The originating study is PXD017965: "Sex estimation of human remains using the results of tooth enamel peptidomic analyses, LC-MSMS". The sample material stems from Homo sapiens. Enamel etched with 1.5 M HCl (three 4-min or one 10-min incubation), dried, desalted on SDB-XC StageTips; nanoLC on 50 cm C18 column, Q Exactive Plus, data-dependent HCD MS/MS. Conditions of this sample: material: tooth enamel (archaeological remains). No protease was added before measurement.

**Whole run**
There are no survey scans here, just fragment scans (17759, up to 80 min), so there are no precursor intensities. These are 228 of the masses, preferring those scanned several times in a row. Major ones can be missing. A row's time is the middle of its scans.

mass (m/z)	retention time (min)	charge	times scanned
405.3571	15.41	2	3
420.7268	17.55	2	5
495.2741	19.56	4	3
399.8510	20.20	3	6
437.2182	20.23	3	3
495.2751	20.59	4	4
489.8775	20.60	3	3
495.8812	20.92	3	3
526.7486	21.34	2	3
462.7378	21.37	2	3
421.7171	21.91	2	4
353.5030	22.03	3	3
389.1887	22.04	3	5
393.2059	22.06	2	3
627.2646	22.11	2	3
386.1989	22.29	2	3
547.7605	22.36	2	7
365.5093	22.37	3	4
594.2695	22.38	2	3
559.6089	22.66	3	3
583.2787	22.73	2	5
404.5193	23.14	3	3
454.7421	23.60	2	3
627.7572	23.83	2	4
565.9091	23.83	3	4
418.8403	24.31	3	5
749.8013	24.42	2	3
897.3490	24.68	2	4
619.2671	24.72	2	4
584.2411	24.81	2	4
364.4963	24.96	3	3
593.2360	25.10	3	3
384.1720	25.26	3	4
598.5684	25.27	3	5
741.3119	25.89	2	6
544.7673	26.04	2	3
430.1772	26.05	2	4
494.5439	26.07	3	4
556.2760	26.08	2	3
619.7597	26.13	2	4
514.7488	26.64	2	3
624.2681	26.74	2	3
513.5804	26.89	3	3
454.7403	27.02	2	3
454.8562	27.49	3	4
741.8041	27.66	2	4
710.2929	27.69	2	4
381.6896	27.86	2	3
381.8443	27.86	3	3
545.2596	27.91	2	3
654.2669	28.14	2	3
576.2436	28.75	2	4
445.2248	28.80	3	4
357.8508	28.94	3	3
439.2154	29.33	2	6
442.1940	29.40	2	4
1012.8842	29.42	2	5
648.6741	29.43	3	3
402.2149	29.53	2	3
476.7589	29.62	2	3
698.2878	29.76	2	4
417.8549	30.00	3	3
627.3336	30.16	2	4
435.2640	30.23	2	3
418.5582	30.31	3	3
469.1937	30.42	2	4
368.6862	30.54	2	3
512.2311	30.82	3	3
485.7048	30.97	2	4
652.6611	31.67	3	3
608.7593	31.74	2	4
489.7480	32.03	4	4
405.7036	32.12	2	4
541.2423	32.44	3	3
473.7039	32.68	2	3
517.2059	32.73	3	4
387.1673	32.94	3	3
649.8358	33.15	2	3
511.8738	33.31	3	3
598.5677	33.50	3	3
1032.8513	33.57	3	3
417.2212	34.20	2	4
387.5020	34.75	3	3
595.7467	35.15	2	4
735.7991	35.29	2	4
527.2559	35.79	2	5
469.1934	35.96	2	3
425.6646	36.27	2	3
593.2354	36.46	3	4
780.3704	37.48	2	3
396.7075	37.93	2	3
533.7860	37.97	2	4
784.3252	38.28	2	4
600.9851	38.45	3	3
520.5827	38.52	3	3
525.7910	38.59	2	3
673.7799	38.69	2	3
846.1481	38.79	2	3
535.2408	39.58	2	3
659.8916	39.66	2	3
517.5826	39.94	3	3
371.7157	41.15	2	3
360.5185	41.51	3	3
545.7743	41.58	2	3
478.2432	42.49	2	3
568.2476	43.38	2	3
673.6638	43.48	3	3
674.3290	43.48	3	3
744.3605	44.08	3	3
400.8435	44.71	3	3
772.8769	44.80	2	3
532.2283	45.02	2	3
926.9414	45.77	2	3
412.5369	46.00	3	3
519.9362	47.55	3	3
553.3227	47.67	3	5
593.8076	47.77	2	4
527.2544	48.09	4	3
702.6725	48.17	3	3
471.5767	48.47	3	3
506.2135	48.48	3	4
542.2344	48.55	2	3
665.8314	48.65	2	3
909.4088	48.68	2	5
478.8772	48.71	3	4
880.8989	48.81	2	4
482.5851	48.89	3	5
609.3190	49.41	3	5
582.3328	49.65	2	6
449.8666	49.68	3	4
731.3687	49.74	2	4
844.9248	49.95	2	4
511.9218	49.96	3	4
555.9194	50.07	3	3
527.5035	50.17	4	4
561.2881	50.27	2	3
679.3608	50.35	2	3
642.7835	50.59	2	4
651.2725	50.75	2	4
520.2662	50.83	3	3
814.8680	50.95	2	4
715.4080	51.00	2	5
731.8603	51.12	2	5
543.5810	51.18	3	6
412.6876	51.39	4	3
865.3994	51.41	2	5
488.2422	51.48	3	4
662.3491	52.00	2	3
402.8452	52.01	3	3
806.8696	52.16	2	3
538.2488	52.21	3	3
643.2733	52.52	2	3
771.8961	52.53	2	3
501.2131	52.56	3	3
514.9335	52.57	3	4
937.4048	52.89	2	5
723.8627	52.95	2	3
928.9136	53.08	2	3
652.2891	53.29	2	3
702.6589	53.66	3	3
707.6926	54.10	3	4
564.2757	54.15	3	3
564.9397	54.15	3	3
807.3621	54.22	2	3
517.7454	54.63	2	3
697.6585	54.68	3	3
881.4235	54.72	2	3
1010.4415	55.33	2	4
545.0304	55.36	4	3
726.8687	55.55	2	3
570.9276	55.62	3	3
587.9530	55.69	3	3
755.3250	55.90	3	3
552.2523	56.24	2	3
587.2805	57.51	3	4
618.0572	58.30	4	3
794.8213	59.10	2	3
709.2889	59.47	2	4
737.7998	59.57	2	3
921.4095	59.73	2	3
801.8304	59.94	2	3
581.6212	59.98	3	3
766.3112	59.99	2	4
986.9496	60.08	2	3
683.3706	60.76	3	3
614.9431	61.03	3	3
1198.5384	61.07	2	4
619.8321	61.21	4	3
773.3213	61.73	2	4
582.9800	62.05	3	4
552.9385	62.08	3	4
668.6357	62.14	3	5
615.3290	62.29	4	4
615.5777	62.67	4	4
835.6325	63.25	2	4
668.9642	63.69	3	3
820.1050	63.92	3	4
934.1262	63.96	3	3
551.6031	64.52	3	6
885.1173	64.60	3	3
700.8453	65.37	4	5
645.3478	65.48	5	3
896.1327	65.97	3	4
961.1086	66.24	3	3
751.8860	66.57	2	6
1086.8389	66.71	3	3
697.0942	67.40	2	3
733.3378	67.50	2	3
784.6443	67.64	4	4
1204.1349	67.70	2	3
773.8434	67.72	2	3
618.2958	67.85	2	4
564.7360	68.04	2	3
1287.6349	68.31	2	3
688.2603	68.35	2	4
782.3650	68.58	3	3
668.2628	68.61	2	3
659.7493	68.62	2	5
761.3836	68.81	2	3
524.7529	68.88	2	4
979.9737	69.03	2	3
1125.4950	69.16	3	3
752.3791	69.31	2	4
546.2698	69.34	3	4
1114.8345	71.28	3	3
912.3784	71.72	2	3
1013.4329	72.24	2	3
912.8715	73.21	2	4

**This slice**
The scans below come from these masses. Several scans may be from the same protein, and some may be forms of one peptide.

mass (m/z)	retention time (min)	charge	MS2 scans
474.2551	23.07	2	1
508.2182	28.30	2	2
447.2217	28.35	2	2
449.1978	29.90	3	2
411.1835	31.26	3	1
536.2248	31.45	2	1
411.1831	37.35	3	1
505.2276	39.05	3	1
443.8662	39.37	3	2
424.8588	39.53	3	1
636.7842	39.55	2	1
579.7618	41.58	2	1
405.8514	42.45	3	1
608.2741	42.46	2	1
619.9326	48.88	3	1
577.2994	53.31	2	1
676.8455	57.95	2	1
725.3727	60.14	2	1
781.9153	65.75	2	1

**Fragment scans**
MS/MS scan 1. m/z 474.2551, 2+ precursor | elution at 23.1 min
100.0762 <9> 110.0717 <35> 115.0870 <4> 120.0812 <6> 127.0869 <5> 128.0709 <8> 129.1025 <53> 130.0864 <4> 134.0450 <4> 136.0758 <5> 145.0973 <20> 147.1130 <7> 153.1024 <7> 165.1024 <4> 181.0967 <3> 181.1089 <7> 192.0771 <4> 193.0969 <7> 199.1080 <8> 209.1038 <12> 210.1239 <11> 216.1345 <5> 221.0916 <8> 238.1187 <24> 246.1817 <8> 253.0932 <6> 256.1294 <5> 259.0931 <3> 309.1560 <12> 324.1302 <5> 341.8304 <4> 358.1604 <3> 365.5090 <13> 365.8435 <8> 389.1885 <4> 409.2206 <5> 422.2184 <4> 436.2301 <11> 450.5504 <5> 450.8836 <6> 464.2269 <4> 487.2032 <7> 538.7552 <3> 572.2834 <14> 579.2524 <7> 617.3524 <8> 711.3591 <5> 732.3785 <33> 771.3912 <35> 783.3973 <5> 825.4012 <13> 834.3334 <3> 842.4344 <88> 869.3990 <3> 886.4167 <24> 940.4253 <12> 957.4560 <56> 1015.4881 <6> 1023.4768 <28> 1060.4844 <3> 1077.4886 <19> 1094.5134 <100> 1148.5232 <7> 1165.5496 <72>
Fragment ions: 147.11 y1+ +K; 246.18 y2+ +V; 617.35 y5+ +LEE; 732.38 y6+ +D; 216.13 b2+ +SK; 129.10 y1-H2O+; 130.09 y1-NH3+; 199.11 b2-NH3+; 783.40 b7-H2O+
Hits:
1) SKDLEEVK | favoured
From: Apolipoprotein A-I (APOA1, P02647), if the peptide is right

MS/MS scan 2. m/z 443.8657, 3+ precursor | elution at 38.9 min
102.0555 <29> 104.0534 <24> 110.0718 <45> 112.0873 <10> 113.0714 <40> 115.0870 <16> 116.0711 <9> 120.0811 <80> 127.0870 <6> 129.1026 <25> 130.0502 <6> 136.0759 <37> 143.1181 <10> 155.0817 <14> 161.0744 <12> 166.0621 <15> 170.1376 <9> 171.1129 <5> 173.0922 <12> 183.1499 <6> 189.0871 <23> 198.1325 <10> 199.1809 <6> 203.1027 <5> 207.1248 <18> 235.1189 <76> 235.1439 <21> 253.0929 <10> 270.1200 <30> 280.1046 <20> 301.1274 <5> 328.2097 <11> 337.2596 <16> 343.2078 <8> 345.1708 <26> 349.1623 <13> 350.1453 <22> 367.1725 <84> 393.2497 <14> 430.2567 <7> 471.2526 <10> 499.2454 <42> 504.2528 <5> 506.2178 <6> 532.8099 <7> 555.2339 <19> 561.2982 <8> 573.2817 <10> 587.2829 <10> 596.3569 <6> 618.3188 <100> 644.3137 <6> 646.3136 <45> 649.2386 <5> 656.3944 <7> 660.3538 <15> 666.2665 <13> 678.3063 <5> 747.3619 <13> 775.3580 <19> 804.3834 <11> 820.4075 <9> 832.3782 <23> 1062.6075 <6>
Fragment ions: 270.12 y2+ +HN; 367.17 y3+ +P; 555.23 y5+ +GM; 345.17 b3+ +GMR; 499.25 b5+ +PG; 646.31 b6+ +F; 775.36 b7+ +E; 832.38 b8+ +G; 253.09 y2-NH3+; 349.16 y3-H2O+; 350.15 y3-NH3+; 666.27 y6-H2O+; 161.07 a2+; 471.25 a5+; 618.32 a6+; 747.36 a7+; 804.38 a8+; 127.09 internal-PG-CO; 155.08 internal-PG; 207.12 internal-PH-CO; 235.12 internal-PH; 102.06 immonium E; 104.05 immonium M; 110.07 immonium H; 112.09 immonium R-NH3; 120.08 immonium F
Hits:
1) GMRPGFEGMPHN | secure
From: Ameloblastin (AMBN, Q9NP70)

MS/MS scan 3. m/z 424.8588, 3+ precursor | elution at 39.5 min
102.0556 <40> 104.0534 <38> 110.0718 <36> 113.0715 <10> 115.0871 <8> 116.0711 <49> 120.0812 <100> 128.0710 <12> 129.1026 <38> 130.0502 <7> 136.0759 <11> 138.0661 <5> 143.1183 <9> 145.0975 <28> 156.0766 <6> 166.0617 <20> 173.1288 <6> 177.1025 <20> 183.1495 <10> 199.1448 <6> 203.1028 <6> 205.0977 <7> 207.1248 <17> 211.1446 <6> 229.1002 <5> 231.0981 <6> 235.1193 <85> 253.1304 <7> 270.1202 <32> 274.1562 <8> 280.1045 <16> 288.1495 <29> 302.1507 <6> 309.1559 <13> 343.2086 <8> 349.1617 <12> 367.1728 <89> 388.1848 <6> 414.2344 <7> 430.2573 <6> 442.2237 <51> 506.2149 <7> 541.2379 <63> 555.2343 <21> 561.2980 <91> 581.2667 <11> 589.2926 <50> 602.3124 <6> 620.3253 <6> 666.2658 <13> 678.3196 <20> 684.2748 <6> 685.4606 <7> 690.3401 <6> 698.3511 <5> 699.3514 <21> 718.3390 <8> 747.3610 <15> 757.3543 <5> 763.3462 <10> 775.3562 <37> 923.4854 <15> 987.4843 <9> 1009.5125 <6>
Compared with scan 2, the neutral mass is about 57.02 Da lighter. Recurring here: scan 2's y2+, y3+ and y5+. Shifted by that mass: that scan's b3+ to 288.15 (b2+ here), b5+ to 442.22 (b4+ here), b6+ to 589.29 (b5+ here), b7+ to 718.34 (b6+ here), b8+ to 775.36 (b7+ here).
Fragment ions: 270.12 y2+ +HN; 367.17 y3+ +P; 555.23 y5+ +GM; 684.27 y6+ +E; 288.15 b2+ +MR; 442.22 b4+ +PG; 589.29 b5+ +F; 718.34 b6+ +E; 775.36 b7+ +G; 388.18 b7++; 349.16 y3-H2O+; 666.27 y6-H2O+; 561.30 a5+; 690.34 a6+; 747.36 a7+; 302.15 internal-PGF; 102.06 immonium E; 104.05 immonium M; 110.07 immonium H; 120.08 immonium F
Hits:
1) MRPGFEGMPHN | secure
From: Ameloblastin (AMBN, Q9NP70)

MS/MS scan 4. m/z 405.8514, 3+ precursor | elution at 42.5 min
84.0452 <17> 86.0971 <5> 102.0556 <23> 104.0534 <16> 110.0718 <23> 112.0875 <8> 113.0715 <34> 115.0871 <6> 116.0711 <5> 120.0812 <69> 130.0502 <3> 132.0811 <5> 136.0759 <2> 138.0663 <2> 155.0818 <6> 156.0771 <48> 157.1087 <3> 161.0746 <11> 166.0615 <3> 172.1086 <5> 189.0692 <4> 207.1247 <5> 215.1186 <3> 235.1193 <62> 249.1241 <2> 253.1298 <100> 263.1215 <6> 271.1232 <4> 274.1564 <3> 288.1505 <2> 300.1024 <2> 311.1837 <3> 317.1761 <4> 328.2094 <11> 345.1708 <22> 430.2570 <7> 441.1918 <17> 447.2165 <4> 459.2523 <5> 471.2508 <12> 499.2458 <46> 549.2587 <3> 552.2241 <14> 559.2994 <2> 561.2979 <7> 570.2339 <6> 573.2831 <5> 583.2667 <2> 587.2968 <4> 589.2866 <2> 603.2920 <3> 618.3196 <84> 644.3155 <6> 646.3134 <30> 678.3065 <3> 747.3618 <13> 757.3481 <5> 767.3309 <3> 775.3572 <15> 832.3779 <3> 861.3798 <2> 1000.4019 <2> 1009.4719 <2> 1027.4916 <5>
Relative to scan 2, the neutral mass is about 114.04 Da lighter. Recurring here: scan 2's b3+, b5+, b6+, b7+ and b8+. Shifted by that mass: that scan's y2+ to 156.08 (y1+ here), y3+ to 253.13 (y2+ here), y5+ to 441.19 (y4+ here).
Fragment ions: 156.08 y1+ +H; 253.13 y2+ +P; 441.19 y4+ +GM; 570.23 y5+ +E; 189.07 b2+ +GM; 345.17 b3+ +R; 499.25 b5+ +PG; 646.31 b6+ +F; 775.36 b7+ +E; 832.38 b8+ +G; 138.07 y1-H2O+; 235.12 y2-H2O+; 552.22 y5-H2O+; 1009.47 y9-H2O+; 757.35 b7-H2O+; 161.07 a2+; 317.18 a3+; 471.25 a5+; 618.32 a6+; 747.36 a7+; 155.08 internal-PG; 288.15 internal-MR; 311.18 internal-RPG; 84.05 immonium E-H2O; 102.06 immonium E; 104.05 immonium M; 110.07 immonium H; 112.09 immonium R-NH3; 120.08 immonium F
Hits:
1) GMRPGFEGMPH | secure
From: Ameloblastin (AMBN, Q9NP70)

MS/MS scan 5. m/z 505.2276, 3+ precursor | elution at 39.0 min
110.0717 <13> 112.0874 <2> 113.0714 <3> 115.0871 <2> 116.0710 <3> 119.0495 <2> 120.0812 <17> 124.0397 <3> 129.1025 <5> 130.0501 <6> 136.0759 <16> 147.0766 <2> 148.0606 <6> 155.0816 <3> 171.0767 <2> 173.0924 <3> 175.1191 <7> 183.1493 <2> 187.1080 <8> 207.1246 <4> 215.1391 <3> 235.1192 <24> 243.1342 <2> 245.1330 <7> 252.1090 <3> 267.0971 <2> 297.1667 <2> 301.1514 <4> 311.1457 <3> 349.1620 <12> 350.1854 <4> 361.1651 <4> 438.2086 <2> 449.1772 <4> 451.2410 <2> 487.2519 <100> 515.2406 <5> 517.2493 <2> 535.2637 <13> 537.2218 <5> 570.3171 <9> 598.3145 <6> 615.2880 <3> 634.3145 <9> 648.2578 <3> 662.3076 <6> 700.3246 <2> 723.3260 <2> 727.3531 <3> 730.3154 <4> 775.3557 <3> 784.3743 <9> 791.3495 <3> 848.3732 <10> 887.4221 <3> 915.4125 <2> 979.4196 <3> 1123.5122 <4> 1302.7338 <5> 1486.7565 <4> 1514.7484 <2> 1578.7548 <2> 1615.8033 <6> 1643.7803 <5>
Fragment ions: 187.11 y2+ +PA; 301.15 y3+ +N; 438.21 y4+ +H; 535.26 y5+ +P; 723.33 y7+ +GM; 361.17 b3+ +GM[Oxidation]R; 515.24 b5+ +PG; 662.31 b6+ +F; 791.35 b7+ +E; 848.37 b8+ +G; 979.42 b9+ +M; 297.17 b3-CH4SO+; 451.24 b5-CH4SO+; 598.31 b6-CH4SO+; 727.35 b7-CH4SO+; 784.37 b8-CH4SO+; 915.41 b9-CH4SO+; 634.31 a6+; 349.16 internal-PHN; 110.07 immonium H; 112.09 immonium R-NH3; 120.08 immonium F
Hits:
1) GM[Oxidation]RPGFEGMPHNPA | secure
From: Ameloblastin (AMBN, Q9NP70)

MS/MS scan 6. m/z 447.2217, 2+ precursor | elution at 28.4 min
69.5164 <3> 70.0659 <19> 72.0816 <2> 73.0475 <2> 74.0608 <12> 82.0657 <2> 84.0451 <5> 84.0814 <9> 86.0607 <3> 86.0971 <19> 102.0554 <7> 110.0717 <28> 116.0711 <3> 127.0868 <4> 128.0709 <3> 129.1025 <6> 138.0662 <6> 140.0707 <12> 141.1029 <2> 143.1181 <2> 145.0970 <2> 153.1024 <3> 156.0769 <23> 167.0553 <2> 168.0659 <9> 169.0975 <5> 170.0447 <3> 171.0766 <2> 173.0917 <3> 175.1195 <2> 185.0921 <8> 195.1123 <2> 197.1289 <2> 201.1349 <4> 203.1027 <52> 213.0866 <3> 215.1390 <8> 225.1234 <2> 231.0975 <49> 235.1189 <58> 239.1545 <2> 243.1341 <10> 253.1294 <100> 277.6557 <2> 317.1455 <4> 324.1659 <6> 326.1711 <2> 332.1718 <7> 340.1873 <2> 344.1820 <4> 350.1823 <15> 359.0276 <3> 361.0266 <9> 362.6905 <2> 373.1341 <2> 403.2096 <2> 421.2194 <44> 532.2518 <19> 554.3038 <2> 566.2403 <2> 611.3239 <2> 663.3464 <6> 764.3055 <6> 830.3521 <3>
Fragment ions: 156.08 y1+ +H; 253.13 y2+ +P; 324.17 y3+ +A; 421.22 y4+ +P; 663.35 y6+ +LE; 231.10 b2+ +TE; 344.18 b3+ +L; 138.07 y1-H2O+; 235.12 y2-H2O+; 403.21 y4-H2O+; 532.25 y5-H2O+; 213.09 b2-H2O+; 326.17 b3-H2O+; 74.06 a1+; 203.10 a2+; 141.10 internal-PA-CO; 169.10 internal-PA; 215.14 internal-EL-CO; 225.12 internal-EL-H2O; 243.13 internal-EL; 340.19 internal-LEP; 70.07 immonium P; 84.05 immonium E-H2O; 86.10 immonium L/I; 102.06 immonium E; 110.07 immonium H
Hits:
1) TELEPAPH | secure
From: Ameloblastin (AMBN, Q9NP70)

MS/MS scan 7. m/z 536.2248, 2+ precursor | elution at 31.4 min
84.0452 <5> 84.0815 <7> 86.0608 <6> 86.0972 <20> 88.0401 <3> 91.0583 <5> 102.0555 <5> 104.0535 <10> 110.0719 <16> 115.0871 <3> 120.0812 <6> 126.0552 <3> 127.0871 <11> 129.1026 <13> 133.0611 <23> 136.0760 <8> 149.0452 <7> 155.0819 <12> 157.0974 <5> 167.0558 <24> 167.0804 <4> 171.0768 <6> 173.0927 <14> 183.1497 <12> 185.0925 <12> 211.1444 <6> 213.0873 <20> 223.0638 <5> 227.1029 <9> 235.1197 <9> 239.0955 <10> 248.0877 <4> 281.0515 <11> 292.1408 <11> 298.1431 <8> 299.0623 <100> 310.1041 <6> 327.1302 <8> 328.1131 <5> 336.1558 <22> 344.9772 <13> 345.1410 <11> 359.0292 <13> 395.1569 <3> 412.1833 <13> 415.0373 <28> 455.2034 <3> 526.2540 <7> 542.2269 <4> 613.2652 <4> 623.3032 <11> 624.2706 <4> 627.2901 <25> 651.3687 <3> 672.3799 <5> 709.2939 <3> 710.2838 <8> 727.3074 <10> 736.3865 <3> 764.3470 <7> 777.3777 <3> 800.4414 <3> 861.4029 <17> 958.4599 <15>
Fragment ions: 133.06 y1+ +N; 248.09 y2+ +D; 345.14 y3+ +P; 185.09 b2+ +SP; 542.23 b5+ +MPE; 613.27 b6+ +A; 727.31 b7+ +N; 327.13 y3-H2O+; 328.11 y3-NH3+; 167.08 b2-H2O+; 709.29 b7-H2O+; 710.28 b7-NH3+; 157.10 a2+; 84.05 immonium E-H2O; 88.04 immonium D; 102.06 immonium E; 104.05 immonium M
Hits:
1) SPMPEANPDN | secure
From: Ameloblastin (AMBN, Q9NP70)

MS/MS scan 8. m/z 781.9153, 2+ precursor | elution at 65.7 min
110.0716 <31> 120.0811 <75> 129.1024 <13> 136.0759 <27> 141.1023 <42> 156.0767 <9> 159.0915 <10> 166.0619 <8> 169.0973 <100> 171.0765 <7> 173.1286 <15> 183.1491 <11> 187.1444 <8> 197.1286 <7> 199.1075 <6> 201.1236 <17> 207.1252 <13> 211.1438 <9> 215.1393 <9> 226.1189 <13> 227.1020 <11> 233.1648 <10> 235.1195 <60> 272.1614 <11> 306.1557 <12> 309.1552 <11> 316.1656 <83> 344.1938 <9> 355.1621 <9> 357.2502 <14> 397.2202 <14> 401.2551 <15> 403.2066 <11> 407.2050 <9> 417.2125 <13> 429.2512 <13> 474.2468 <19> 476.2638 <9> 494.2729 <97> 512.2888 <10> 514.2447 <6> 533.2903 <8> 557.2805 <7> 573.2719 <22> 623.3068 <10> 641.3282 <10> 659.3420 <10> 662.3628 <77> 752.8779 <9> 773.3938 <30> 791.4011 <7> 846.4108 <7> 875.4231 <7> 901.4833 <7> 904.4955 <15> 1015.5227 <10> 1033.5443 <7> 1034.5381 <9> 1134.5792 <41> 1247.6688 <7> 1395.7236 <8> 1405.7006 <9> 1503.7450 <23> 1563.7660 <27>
Fragment ions: 397.22 y4+; 494.27 y5+ +P; 662.36 y7+ +PA; 791.40 y8+ +E; 904.50 y9+ +L; 1033.54 y10+ +E; 1134.58 y11+ +T; 1247.67 y12+ +L; 169.10 b2+ +PA; 316.17 b3+ +F; 429.25 b4+ +L; 659.34 b6+ +TE; 1015.52 y10-H2O+; 512.29 b5-H2O+; 641.33 b6-H2O+; 141.10 a2+; 401.26 a4+; 773.39 parent-NH3++; 187.14 internal-LT-CO; 197.13 internal-LT-H2O; 199.11 internal-EP-CO; 207.13 internal-PH-CO; 215.14 internal-LT; 227.10 internal-EP; 235.12 internal-PH; 306.16 internal-APH; 403.21 internal-PAPH; 474.25 internal-PAPHA; 110.07 immonium H; 120.08 immonium F
Hits:
1) PAFLTELEPAPHAGL | secure
From: Ameloblastin (AMBN, Q9NP70)

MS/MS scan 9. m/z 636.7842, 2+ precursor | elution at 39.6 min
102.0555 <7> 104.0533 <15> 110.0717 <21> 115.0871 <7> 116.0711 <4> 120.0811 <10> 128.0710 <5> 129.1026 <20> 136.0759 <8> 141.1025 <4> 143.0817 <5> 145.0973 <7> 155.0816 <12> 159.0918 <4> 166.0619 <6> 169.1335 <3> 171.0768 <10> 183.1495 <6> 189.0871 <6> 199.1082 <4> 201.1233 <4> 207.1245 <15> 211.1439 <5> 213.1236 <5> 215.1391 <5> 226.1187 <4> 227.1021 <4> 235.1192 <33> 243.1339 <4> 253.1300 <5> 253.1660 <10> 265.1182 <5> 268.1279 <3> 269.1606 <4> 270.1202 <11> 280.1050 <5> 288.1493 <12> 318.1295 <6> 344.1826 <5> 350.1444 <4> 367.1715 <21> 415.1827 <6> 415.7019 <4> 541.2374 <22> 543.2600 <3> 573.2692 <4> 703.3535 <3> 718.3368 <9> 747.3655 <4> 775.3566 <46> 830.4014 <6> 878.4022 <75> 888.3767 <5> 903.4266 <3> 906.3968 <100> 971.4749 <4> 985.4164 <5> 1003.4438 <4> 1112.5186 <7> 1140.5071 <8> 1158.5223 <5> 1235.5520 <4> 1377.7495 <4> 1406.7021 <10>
The same neutral mass as scan 3, in a different charge state and at about the same time. Recurring here: scan 3's b2+, b6+, b7+, y2+ and y3+.
Fragment ions: 270.12 y2+ +HN; 367.17 y3+ +P; 888.38 y8+; 985.42 y9+ +P; 288.15 b2+ +MR; 718.34 b6+; 775.36 b7+ +G; 906.40 b8+ +M; 1003.44 b9+ +P; 1140.51 b10+ +H; 350.14 y3-NH3+; 747.37 a7+; 878.40 a8+; 1112.52 a10+; 102.06 immonium E; 104.05 immonium M; 110.07 immonium H; 120.08 immonium F
Hits:
1) MRPGFEGMPHN | secure
From: Ameloblastin (AMBN, Q9NP70)

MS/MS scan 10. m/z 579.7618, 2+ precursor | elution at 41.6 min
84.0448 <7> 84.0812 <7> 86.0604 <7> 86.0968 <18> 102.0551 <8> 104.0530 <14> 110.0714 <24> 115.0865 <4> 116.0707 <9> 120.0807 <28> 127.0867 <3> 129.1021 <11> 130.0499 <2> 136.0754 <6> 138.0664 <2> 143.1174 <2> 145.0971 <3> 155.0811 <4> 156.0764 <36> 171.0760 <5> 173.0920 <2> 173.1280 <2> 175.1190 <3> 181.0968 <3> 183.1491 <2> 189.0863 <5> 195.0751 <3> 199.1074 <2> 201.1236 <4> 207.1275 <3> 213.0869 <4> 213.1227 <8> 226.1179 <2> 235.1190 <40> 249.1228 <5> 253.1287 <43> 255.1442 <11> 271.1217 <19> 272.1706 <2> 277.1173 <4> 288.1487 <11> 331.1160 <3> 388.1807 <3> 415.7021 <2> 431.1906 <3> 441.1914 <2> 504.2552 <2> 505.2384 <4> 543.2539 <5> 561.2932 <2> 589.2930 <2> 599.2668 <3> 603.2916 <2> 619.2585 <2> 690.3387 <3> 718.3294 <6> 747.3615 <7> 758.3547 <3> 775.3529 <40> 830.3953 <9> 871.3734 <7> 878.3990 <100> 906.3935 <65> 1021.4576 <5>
Compared with scan 4, the neutral mass is about 57.02 Da lighter. The peaks in common include that scan's y1+, y2+ and y4+. Moved by the same mass: scan 4's b3+ to 288.15 (b2+ here), b6+ to 589.29 (b5+ here), b7+ to 718.33 (b6+ here), b8+ to 775.35 (b7+ here).
Fragment ions: 156.08 y1+ +H; 253.13 y2+ +P; 441.19 y4+ +GM; 871.37 y8+; 288.15 b2+ +MR; 589.29 b5+ +PGF; 718.33 b6+ +E; 775.35 b7+ +G; 388.18 b7++; 906.39 b8+ +M; 138.07 y1-H2O+; 235.12 y2-H2O+; 505.24 y9-H2O++; 271.12 b2-NH3+; 561.29 a5+; 690.34 a6+; 747.36 a7+; 878.40 a8+; 127.09 internal-PG-CO; 155.08 internal-PG; 249.12 internal-FE-CO; 277.12 internal-FE; 431.19 internal-PGFE; 84.04 immonium E-H2O; 102.06 immonium E; 104.05 immonium M; 110.07 immonium H; 120.08 immonium F
Hits:
1) MRPGFEGMPH | secure
From: Ameloblastin (AMBN, Q9NP70)

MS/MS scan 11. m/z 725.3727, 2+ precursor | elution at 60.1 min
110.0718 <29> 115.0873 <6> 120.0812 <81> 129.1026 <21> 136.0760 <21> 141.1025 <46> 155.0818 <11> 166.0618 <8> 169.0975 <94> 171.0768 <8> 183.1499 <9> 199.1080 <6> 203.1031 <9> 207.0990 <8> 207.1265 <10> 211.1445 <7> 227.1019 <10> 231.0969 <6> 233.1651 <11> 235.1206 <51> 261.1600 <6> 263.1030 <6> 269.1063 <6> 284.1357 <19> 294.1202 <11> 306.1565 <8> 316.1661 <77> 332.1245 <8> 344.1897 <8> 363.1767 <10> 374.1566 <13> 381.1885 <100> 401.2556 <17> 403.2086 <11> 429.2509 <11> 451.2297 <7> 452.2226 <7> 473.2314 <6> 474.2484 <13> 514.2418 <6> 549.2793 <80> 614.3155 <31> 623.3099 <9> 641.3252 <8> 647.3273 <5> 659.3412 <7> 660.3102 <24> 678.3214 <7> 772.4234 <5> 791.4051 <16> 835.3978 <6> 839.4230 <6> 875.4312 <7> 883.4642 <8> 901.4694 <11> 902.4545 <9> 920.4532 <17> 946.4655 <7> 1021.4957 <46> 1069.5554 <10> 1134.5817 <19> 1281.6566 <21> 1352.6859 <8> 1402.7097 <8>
Against scan 8, this peptide measures about 113.09 Da lighter. The peaks in common include that scan's b2+, b3+, b4+ and b6+. Shifted by that mass: that scan's y4+ to 284.14 (y3+ here), y5+ to 381.19 (y4+ here), y7+ to 549.28 (y6+ here), y8+ to 678.32 (y7+ here), y9+ to 791.41 (y8+ here).
Fragment ions: 284.14 y3+ +HAG; 381.19 y4+ +P; 452.22 y5+ +A; 549.28 y6+ +P; 678.32 y7+ +E; 791.41 y8+ +L; 920.45 y9+ +E; 1021.50 y10+ +T; 1134.58 y11+ +L; 1281.66 y12+ +F; 641.33 y12++; 1352.69 y13+ +A; 169.10 b2+ +PA; 316.17 b3+ +F; 429.25 b4+ +L; 659.34 b6+ +TE; 772.42 b7+ +L; 901.47 b8+ +E; 1069.56 b10+ +PA; 363.18 y4-H2O+; 660.31 y7-H2O+; 883.46 b8-H2O+; 141.10 a2+; 401.26 a4+; 199.11 internal-EP-CO; 203.10 internal-TE-CO; 207.13 internal-PH-CO; 227.10 internal-EP; 231.10 internal-TE; 233.17 internal-FL-CO; 235.12 internal-PH; 261.16 internal-FL; 306.16 internal-APH; 403.21 internal-PAPH; 474.25 internal-PAPHA; 110.07 immonium H; 120.08 immonium F
Hits:
1) PAFLTELEPAPHAG | secure
From: Ameloblastin (AMBN, Q9NP70)

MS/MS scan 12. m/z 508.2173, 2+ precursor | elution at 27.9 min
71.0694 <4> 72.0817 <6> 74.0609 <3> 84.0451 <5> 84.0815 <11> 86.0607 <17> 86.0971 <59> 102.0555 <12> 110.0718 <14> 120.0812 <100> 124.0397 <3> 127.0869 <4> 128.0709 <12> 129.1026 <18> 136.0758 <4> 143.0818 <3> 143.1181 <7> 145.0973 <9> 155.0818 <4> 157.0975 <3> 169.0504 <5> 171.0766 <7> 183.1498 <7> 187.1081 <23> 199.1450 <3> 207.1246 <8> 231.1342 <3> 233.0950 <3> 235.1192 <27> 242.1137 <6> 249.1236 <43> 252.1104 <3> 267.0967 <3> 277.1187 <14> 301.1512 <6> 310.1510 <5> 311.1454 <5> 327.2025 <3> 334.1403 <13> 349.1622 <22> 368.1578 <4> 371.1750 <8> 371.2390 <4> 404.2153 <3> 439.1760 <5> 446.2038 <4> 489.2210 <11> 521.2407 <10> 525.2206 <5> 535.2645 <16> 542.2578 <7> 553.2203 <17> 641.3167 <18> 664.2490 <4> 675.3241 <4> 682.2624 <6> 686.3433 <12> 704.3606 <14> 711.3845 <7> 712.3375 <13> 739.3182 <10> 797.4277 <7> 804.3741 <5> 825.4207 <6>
Compared with scan 5, the neutral mass is about 498.24 Da lighter. Shared peaks include that scan's y2+, y3+ and y5+.
Fragment ions: 187.11 y2+ +PA; 301.15 y3+ +N; 535.26 y5+ +PH; 739.32 y7+ +GM[Oxidation]; 277.12 b2+ +FE; 334.14 b3+ +G; 675.32 y7-CH4SO+; 249.12 a2+; 349.16 internal-PHN; 439.18 internal-GM[Oxidation]PH; 84.05 immonium E-H2O; 102.06 immonium E; 110.07 immonium H; 120.08 immonium F
Hits:
1) FEGM[Oxidation]PHNPA | probable
From: Ameloblastin (AMBN, Q9NP70)

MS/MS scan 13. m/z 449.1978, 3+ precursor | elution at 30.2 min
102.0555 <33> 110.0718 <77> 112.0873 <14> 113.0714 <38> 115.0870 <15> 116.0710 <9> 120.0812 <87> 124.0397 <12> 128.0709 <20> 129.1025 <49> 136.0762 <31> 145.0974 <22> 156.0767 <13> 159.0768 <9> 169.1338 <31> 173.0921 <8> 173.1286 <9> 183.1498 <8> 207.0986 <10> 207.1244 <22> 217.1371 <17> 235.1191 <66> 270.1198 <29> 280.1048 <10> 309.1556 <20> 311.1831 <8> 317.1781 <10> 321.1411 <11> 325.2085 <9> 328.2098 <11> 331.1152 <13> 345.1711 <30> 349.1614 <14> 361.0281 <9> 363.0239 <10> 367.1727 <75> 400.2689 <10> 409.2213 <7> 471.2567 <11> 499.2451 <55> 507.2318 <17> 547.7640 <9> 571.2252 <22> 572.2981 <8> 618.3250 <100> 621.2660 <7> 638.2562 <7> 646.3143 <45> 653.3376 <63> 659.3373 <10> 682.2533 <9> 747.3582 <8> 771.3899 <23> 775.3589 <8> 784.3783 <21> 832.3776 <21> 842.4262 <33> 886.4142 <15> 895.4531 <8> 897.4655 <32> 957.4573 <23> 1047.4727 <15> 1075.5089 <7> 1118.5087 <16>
Relative to scan 2, the neutral mass is about 16.00 Da heavier. Shared peaks include that scan's b3+, b5+, b6+, b7+, b8+, y2+ and y3+. Shifted by that mass: scan 2's y5+ to 571.23.
Fragment ions: 270.12 y2+ +HN; 367.17 y3+ +P; 571.23 y5+ +GM[Oxidation]; 345.17 b3+ +GMR; 499.25 b5+ +PG; 646.31 b6+ +F; 775.36 b7+ +E; 832.38 b8+ +G; 349.16 y3-H2O+; 507.23 y5-CH4SO+; 317.18 a3+; 747.36 a7+; 311.18 internal-RPG; 102.06 immonium E; 110.07 immonium H; 112.09 immonium R-NH3; 120.08 immonium F
Hits:
1) GMRPGFEGM[Oxidation]PHN | secure
From: Ameloblastin (AMBN, Q9NP70)

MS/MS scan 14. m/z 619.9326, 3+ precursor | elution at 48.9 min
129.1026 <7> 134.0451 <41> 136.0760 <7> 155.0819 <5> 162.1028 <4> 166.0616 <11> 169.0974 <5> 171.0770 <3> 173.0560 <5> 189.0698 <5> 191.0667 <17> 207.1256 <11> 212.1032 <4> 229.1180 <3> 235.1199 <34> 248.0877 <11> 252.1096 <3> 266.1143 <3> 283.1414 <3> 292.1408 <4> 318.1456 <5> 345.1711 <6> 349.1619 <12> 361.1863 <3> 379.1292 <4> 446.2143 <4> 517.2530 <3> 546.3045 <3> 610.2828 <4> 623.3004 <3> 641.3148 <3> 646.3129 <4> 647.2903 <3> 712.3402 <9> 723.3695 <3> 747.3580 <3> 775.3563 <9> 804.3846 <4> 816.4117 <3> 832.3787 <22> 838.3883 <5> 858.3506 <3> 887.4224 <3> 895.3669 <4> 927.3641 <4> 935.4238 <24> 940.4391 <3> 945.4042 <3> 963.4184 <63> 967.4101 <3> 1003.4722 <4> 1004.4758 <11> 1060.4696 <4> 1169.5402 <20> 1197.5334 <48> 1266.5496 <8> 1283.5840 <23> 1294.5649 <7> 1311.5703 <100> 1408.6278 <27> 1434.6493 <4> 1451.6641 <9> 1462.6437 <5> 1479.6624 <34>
Against scan 2, this peptide measures about 528.20 Da heavier. Recurring here: scan 2's b3+, b6+, b7+ and b8+. Shifted by that mass: that scan's y3+ to 895.37 (y9+ here).
Fragment ions: 134.05 y1+ +D; 191.07 y2+ +G; 248.09 y3+ +G; 379.13 y4+ +M; 895.37 y9+; 189.07 b2+ +GM; 345.17 b3+ +R; 646.31 b6+ +PGF; 775.36 b7+ +E; 832.38 b8+ +G; 963.42 b9+ +M; 1060.47 b10+ +P; 1197.53 b11+ +H; 1311.57 b12+ +N; 1408.63 b13+ +P; 1479.66 b14+ +A; 173.06 y2-H2O+; 945.40 b9-H2O+; 647.29 b12-H2O++; 1462.64 b14-NH3+; 747.36 a7+; 804.38 a8+; 935.42 a9+; 1169.54 a11+; 1283.58 a12+; 1451.66 a14+; 155.08 internal-PG; 169.10 internal-PA; 207.13 internal-PH-CO; 212.10 internal-NP; 235.12 internal-PH; 252.11 internal-HN; 283.14 internal-NPA; 349.16 internal-PHN; 446.21 internal-PHNP; 517.25 internal-PHNPA
Hits:
1) GMRPGFEGMPHNPAMGGD | secure
From: Ameloblastin (AMBN, Q9NP70)

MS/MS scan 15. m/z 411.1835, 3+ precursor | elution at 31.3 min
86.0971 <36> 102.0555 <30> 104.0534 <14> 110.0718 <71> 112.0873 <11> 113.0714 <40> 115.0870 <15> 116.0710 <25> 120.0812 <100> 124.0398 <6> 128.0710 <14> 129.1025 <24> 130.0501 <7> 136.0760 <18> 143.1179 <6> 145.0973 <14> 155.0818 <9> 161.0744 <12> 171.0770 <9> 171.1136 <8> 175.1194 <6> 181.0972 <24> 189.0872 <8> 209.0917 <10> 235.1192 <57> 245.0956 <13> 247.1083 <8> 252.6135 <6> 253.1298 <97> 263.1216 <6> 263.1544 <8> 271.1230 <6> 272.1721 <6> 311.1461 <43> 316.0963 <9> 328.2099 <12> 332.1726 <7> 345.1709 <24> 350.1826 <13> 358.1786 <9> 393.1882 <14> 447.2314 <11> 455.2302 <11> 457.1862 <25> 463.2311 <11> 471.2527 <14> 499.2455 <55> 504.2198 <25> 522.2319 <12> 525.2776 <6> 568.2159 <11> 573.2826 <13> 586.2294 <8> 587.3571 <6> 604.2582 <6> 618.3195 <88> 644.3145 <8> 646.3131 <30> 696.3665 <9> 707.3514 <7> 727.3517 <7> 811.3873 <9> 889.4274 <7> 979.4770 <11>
Against scan 4, this peptide measures about 16.00 Da heavier. The peaks in common include that scan's b3+, b5+, b6+ and y2+. Shifted by that mass: scan 4's y4+ to 457.19, y5+ to 586.23.
Fragment ions: 253.13 y2+ +PH; 457.19 y4+ +GM[Oxidation]; 586.23 y5+ +E; 345.17 b3+ +GMR; 499.25 b5+ +PG; 646.31 b6+ +F; 235.12 y2-H2O+; 393.19 y4-CH4SO+; 522.23 y5-CH4SO+; 568.22 y5-H2O+; 979.48 y9-CH4SO+; 161.07 a2+; 471.25 a5+; 618.32 a6+; 102.06 immonium E; 104.05 immonium M; 110.07 immonium H; 112.09 immonium R-NH3; 120.08 immonium F
Hits:
1) GMRPGFEGM[Oxidation]PH | secure
From: Ameloblastin (AMBN, Q9NP70)

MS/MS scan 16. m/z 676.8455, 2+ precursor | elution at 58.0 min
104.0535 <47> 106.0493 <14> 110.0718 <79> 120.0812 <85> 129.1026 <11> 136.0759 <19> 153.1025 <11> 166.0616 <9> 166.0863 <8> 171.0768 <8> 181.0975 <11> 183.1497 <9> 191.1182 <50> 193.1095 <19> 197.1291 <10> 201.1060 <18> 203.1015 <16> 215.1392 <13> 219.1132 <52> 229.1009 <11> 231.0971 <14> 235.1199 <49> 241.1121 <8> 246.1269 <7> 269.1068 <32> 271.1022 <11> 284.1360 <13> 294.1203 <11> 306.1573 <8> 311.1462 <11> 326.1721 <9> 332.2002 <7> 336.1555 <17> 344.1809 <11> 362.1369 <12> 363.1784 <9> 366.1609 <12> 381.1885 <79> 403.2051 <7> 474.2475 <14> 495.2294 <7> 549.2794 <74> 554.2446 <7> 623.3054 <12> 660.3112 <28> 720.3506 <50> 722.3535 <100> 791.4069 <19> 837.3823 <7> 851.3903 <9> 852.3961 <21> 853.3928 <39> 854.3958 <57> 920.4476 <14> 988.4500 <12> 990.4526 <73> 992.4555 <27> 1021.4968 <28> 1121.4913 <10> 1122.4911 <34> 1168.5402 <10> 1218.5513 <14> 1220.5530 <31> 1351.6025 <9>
Against scan 11, this peptide measures about 97.05 Da lighter. Shared peaks include scan 11's y3+, y4+, y6+, y8+, y9+ and y10+. Shifted by that mass: scan 11's b3+ to 219.11 (b2+ here), b4+ to 332.20 (b3+ here).
Fragment ions: 284.14 y3+ +HAG; 381.19 y4+ +P; 549.28 y6+ +PA; 791.41 y8+ +LE; 920.45 y9+ +E; 1021.50 y10+ +T; 219.11 b2+ +AF; 332.20 b3+ +L; 363.18 y4-H2O+; 660.31 y7-H2O+; 191.12 a2+; 306.16 internal-APH; 326.17 internal-LTE-H2O; 344.18 internal-LTE; 474.25 internal-PAPHA; 110.07 immonium H; 120.08 immonium F
Hits:
1) AFLTELEPAPHAG | secure
From: Ameloblastin (AMBN, Q9NP70)

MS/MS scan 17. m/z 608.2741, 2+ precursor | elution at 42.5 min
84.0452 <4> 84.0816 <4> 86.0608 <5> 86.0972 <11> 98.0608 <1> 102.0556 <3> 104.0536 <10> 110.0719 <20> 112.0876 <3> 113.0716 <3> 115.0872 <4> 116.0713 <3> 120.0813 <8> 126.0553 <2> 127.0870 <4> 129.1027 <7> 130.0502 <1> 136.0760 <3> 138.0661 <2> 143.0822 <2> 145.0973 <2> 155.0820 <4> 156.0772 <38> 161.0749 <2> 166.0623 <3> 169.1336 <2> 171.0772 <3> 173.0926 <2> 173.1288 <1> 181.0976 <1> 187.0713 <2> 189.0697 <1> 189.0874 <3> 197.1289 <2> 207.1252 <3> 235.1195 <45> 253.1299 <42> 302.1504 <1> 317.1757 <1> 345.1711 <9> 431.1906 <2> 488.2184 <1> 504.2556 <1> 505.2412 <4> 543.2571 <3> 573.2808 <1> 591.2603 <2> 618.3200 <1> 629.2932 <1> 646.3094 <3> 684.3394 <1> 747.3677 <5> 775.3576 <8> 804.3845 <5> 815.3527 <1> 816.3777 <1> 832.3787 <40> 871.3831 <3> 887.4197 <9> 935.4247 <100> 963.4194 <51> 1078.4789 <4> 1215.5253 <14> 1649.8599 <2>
Same neutral mass as scan 4, in a different charge state and at about the same time. The peaks in common include that scan's b2+, b3+, b6+, b7+, b8+, y1+ and y2+.
Fragment ions: 156.08 y1+ +H; 253.13 y2+ +P; 871.38 y8+; 189.07 b2+ +GM; 345.17 b3+ +R; 646.31 b6+ +PGF; 775.36 b7+ +E; 832.38 b8+ +G; 963.42 b9+ +M; 138.07 y1-H2O+; 235.12 y2-H2O+; 505.24 y9-H2O++; 629.29 b6-NH3+; 815.35 b8-NH3+; 161.07 a2+; 317.18 a3+; 618.32 a6+; 747.37 a7+; 804.38 a8+; 935.42 a9+; 127.09 internal-PG-CO; 155.08 internal-PG; 187.07 internal-EG; 302.15 internal-PGF; 431.19 internal-PGFE; 488.22 internal-PGFEG; 84.05 immonium E-H2O; 102.06 immonium E; 104.05 immonium M; 110.07 immonium H; 112.09 immonium R-NH3; 120.08 immonium F
Hits:
1) GMRPGFEGMPH | secure
From: Ameloblastin (AMBN, Q9NP70)

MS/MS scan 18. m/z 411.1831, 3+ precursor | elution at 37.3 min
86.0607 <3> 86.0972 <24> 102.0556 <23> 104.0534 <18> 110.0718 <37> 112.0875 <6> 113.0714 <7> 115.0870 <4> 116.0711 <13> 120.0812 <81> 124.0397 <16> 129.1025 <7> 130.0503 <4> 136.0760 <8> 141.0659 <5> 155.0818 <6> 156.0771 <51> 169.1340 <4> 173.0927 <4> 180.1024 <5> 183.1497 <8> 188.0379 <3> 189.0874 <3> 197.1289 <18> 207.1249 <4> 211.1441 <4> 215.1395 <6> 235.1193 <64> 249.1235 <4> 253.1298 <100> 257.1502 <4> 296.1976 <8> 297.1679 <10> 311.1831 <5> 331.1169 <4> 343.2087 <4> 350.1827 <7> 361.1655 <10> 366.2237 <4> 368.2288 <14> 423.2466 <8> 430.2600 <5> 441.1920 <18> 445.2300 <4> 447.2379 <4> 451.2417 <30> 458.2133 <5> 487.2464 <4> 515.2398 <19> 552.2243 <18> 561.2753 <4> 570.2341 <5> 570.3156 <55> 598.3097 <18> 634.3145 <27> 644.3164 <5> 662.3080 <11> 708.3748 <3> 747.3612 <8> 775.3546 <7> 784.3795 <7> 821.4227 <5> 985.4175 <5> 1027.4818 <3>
Against scan 17, this peptide measures about 15.99 Da heavier. The peaks in common include that scan's y1+ and y2+. Shifted by that mass: that scan's b3+ to 361.17, b6+ to 662.31.
Fragment ions: 156.08 y1+ +H; 253.13 y2+ +P; 441.19 y4+ +GM; 570.23 y5+ +E; 1027.48 y9+; 361.17 b3+ +GM[Oxidation]R; 458.21 b4+ +P; 515.24 b5+ +G; 662.31 b6+ +F; 235.12 y2-H2O+; 552.22 y5-H2O+; 141.07 b2-CH4SO+; 297.17 b3-CH4SO+; 451.24 b5-CH4SO+; 598.31 b6-CH4SO+; 784.38 b8-CH4SO+; 487.25 a5+; 634.31 a6+; 155.08 internal-PG; 311.18 internal-RPG; 102.06 immonium E; 104.05 immonium M; 110.07 immonium H; 112.09 immonium R-NH3; 120.08 immonium F
Hits:
1) GM[Oxidation]RPGFEGMPH | secure
From: Ameloblastin (AMBN, Q9NP70)

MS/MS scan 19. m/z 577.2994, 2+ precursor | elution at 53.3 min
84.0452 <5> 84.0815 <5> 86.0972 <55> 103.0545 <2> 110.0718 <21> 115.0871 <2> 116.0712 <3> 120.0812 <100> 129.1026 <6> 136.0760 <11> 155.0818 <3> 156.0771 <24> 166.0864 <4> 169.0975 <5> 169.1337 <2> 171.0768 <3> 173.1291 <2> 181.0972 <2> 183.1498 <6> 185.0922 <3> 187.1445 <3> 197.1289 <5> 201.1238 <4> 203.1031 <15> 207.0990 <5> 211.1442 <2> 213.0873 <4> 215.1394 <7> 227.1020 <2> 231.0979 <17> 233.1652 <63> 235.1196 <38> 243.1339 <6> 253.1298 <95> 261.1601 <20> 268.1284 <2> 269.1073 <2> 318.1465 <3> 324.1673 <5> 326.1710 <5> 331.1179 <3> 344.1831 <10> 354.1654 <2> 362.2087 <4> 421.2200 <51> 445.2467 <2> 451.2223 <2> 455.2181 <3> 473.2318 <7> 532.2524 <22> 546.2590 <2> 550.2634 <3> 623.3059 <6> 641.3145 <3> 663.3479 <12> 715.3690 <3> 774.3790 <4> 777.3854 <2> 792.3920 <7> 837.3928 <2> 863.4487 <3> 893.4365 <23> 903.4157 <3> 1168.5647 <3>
Against scan 6, this peptide measures about 260.16 Da heavier. The peaks in common include scan 6's y1+, y2+, y3+, y4+ and y6+.
Fragment ions: 156.08 y1+ +H; 253.13 y2+ +P; 324.17 y3+ +A; 421.22 y4+ +P; 550.26 y5+ +E; 663.35 y6+ +L; 792.39 y7+ +E; 893.44 y8+ +T; 261.16 b2+ +FL; 362.21 b3+ +T; 235.12 y2-H2O+; 532.25 y5-H2O+; 774.38 y7-H2O+; 715.37 b6-H2O+; 233.17 a2+; 169.10 internal-PA; 187.14 internal-LT-CO; 197.13 internal-LT-H2O; 203.10 internal-TE-CO; 213.09 internal-TE-H2O; 215.14 internal-LT; 227.10 internal-EP; 231.10 internal-TE; 243.13 internal-EL; 326.17 internal-LTE-H2O; 344.18 internal-LTE; 84.05 immonium E-H2O; 86.10 immonium L/I; 110.07 immonium H; 120.08 immonium F
Hits:
1) FLTELEPAPH | secure
From: Ameloblastin (AMBN, Q9NP70)

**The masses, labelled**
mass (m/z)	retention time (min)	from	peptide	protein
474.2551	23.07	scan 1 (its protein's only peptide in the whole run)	SKDLEEVK (uncertain)	APOA1, if the peptide is right (rests on one peptide)
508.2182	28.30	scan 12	FEGM[Oxidation]PHNPA	AMBN
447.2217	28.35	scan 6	TELEPAPH	AMBN
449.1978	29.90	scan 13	GMRPGFEGM[Oxidation]PHN	AMBN
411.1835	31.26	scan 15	GMRPGFEGM[Oxidation]PH	AMBN
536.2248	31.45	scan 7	SPMPEANPDN	AMBN
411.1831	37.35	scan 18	GM[Oxidation]RPGFEGMPH	AMBN
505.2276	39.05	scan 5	GM[Oxidation]RPGFEGMPHNPA	AMBN
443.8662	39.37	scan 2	GMRPGFEGMPHN	AMBN
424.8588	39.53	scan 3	MRPGFEGMPHN	AMBN
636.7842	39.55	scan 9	MRPGFEGMPHN	AMBN
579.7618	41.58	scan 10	MRPGFEGMPH	AMBN
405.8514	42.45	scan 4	GMRPGFEGMPH	AMBN
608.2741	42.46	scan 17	GMRPGFEGMPH	AMBN
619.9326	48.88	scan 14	GMRPGFEGMPHNPAMGGD	AMBN
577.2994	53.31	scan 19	FLTELEPAPH	AMBN
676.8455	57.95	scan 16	AFLTELEPAPHAG	AMBN
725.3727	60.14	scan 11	PAFLTELEPAPHAG	AMBN
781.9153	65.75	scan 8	PAFLTELEPAPHAGL	AMBN

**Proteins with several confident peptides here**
- Scans 2, 3, 4, 5, 6, 7, 8, 9, 10, 11, 12, 13, 14, 15, 16, 17, 18 and 19: 13 peptides of Ameloblastin (AMBN, Q9NP70). These scans cover residues 284-301, 326-335 and 339-353 of its 447 residues.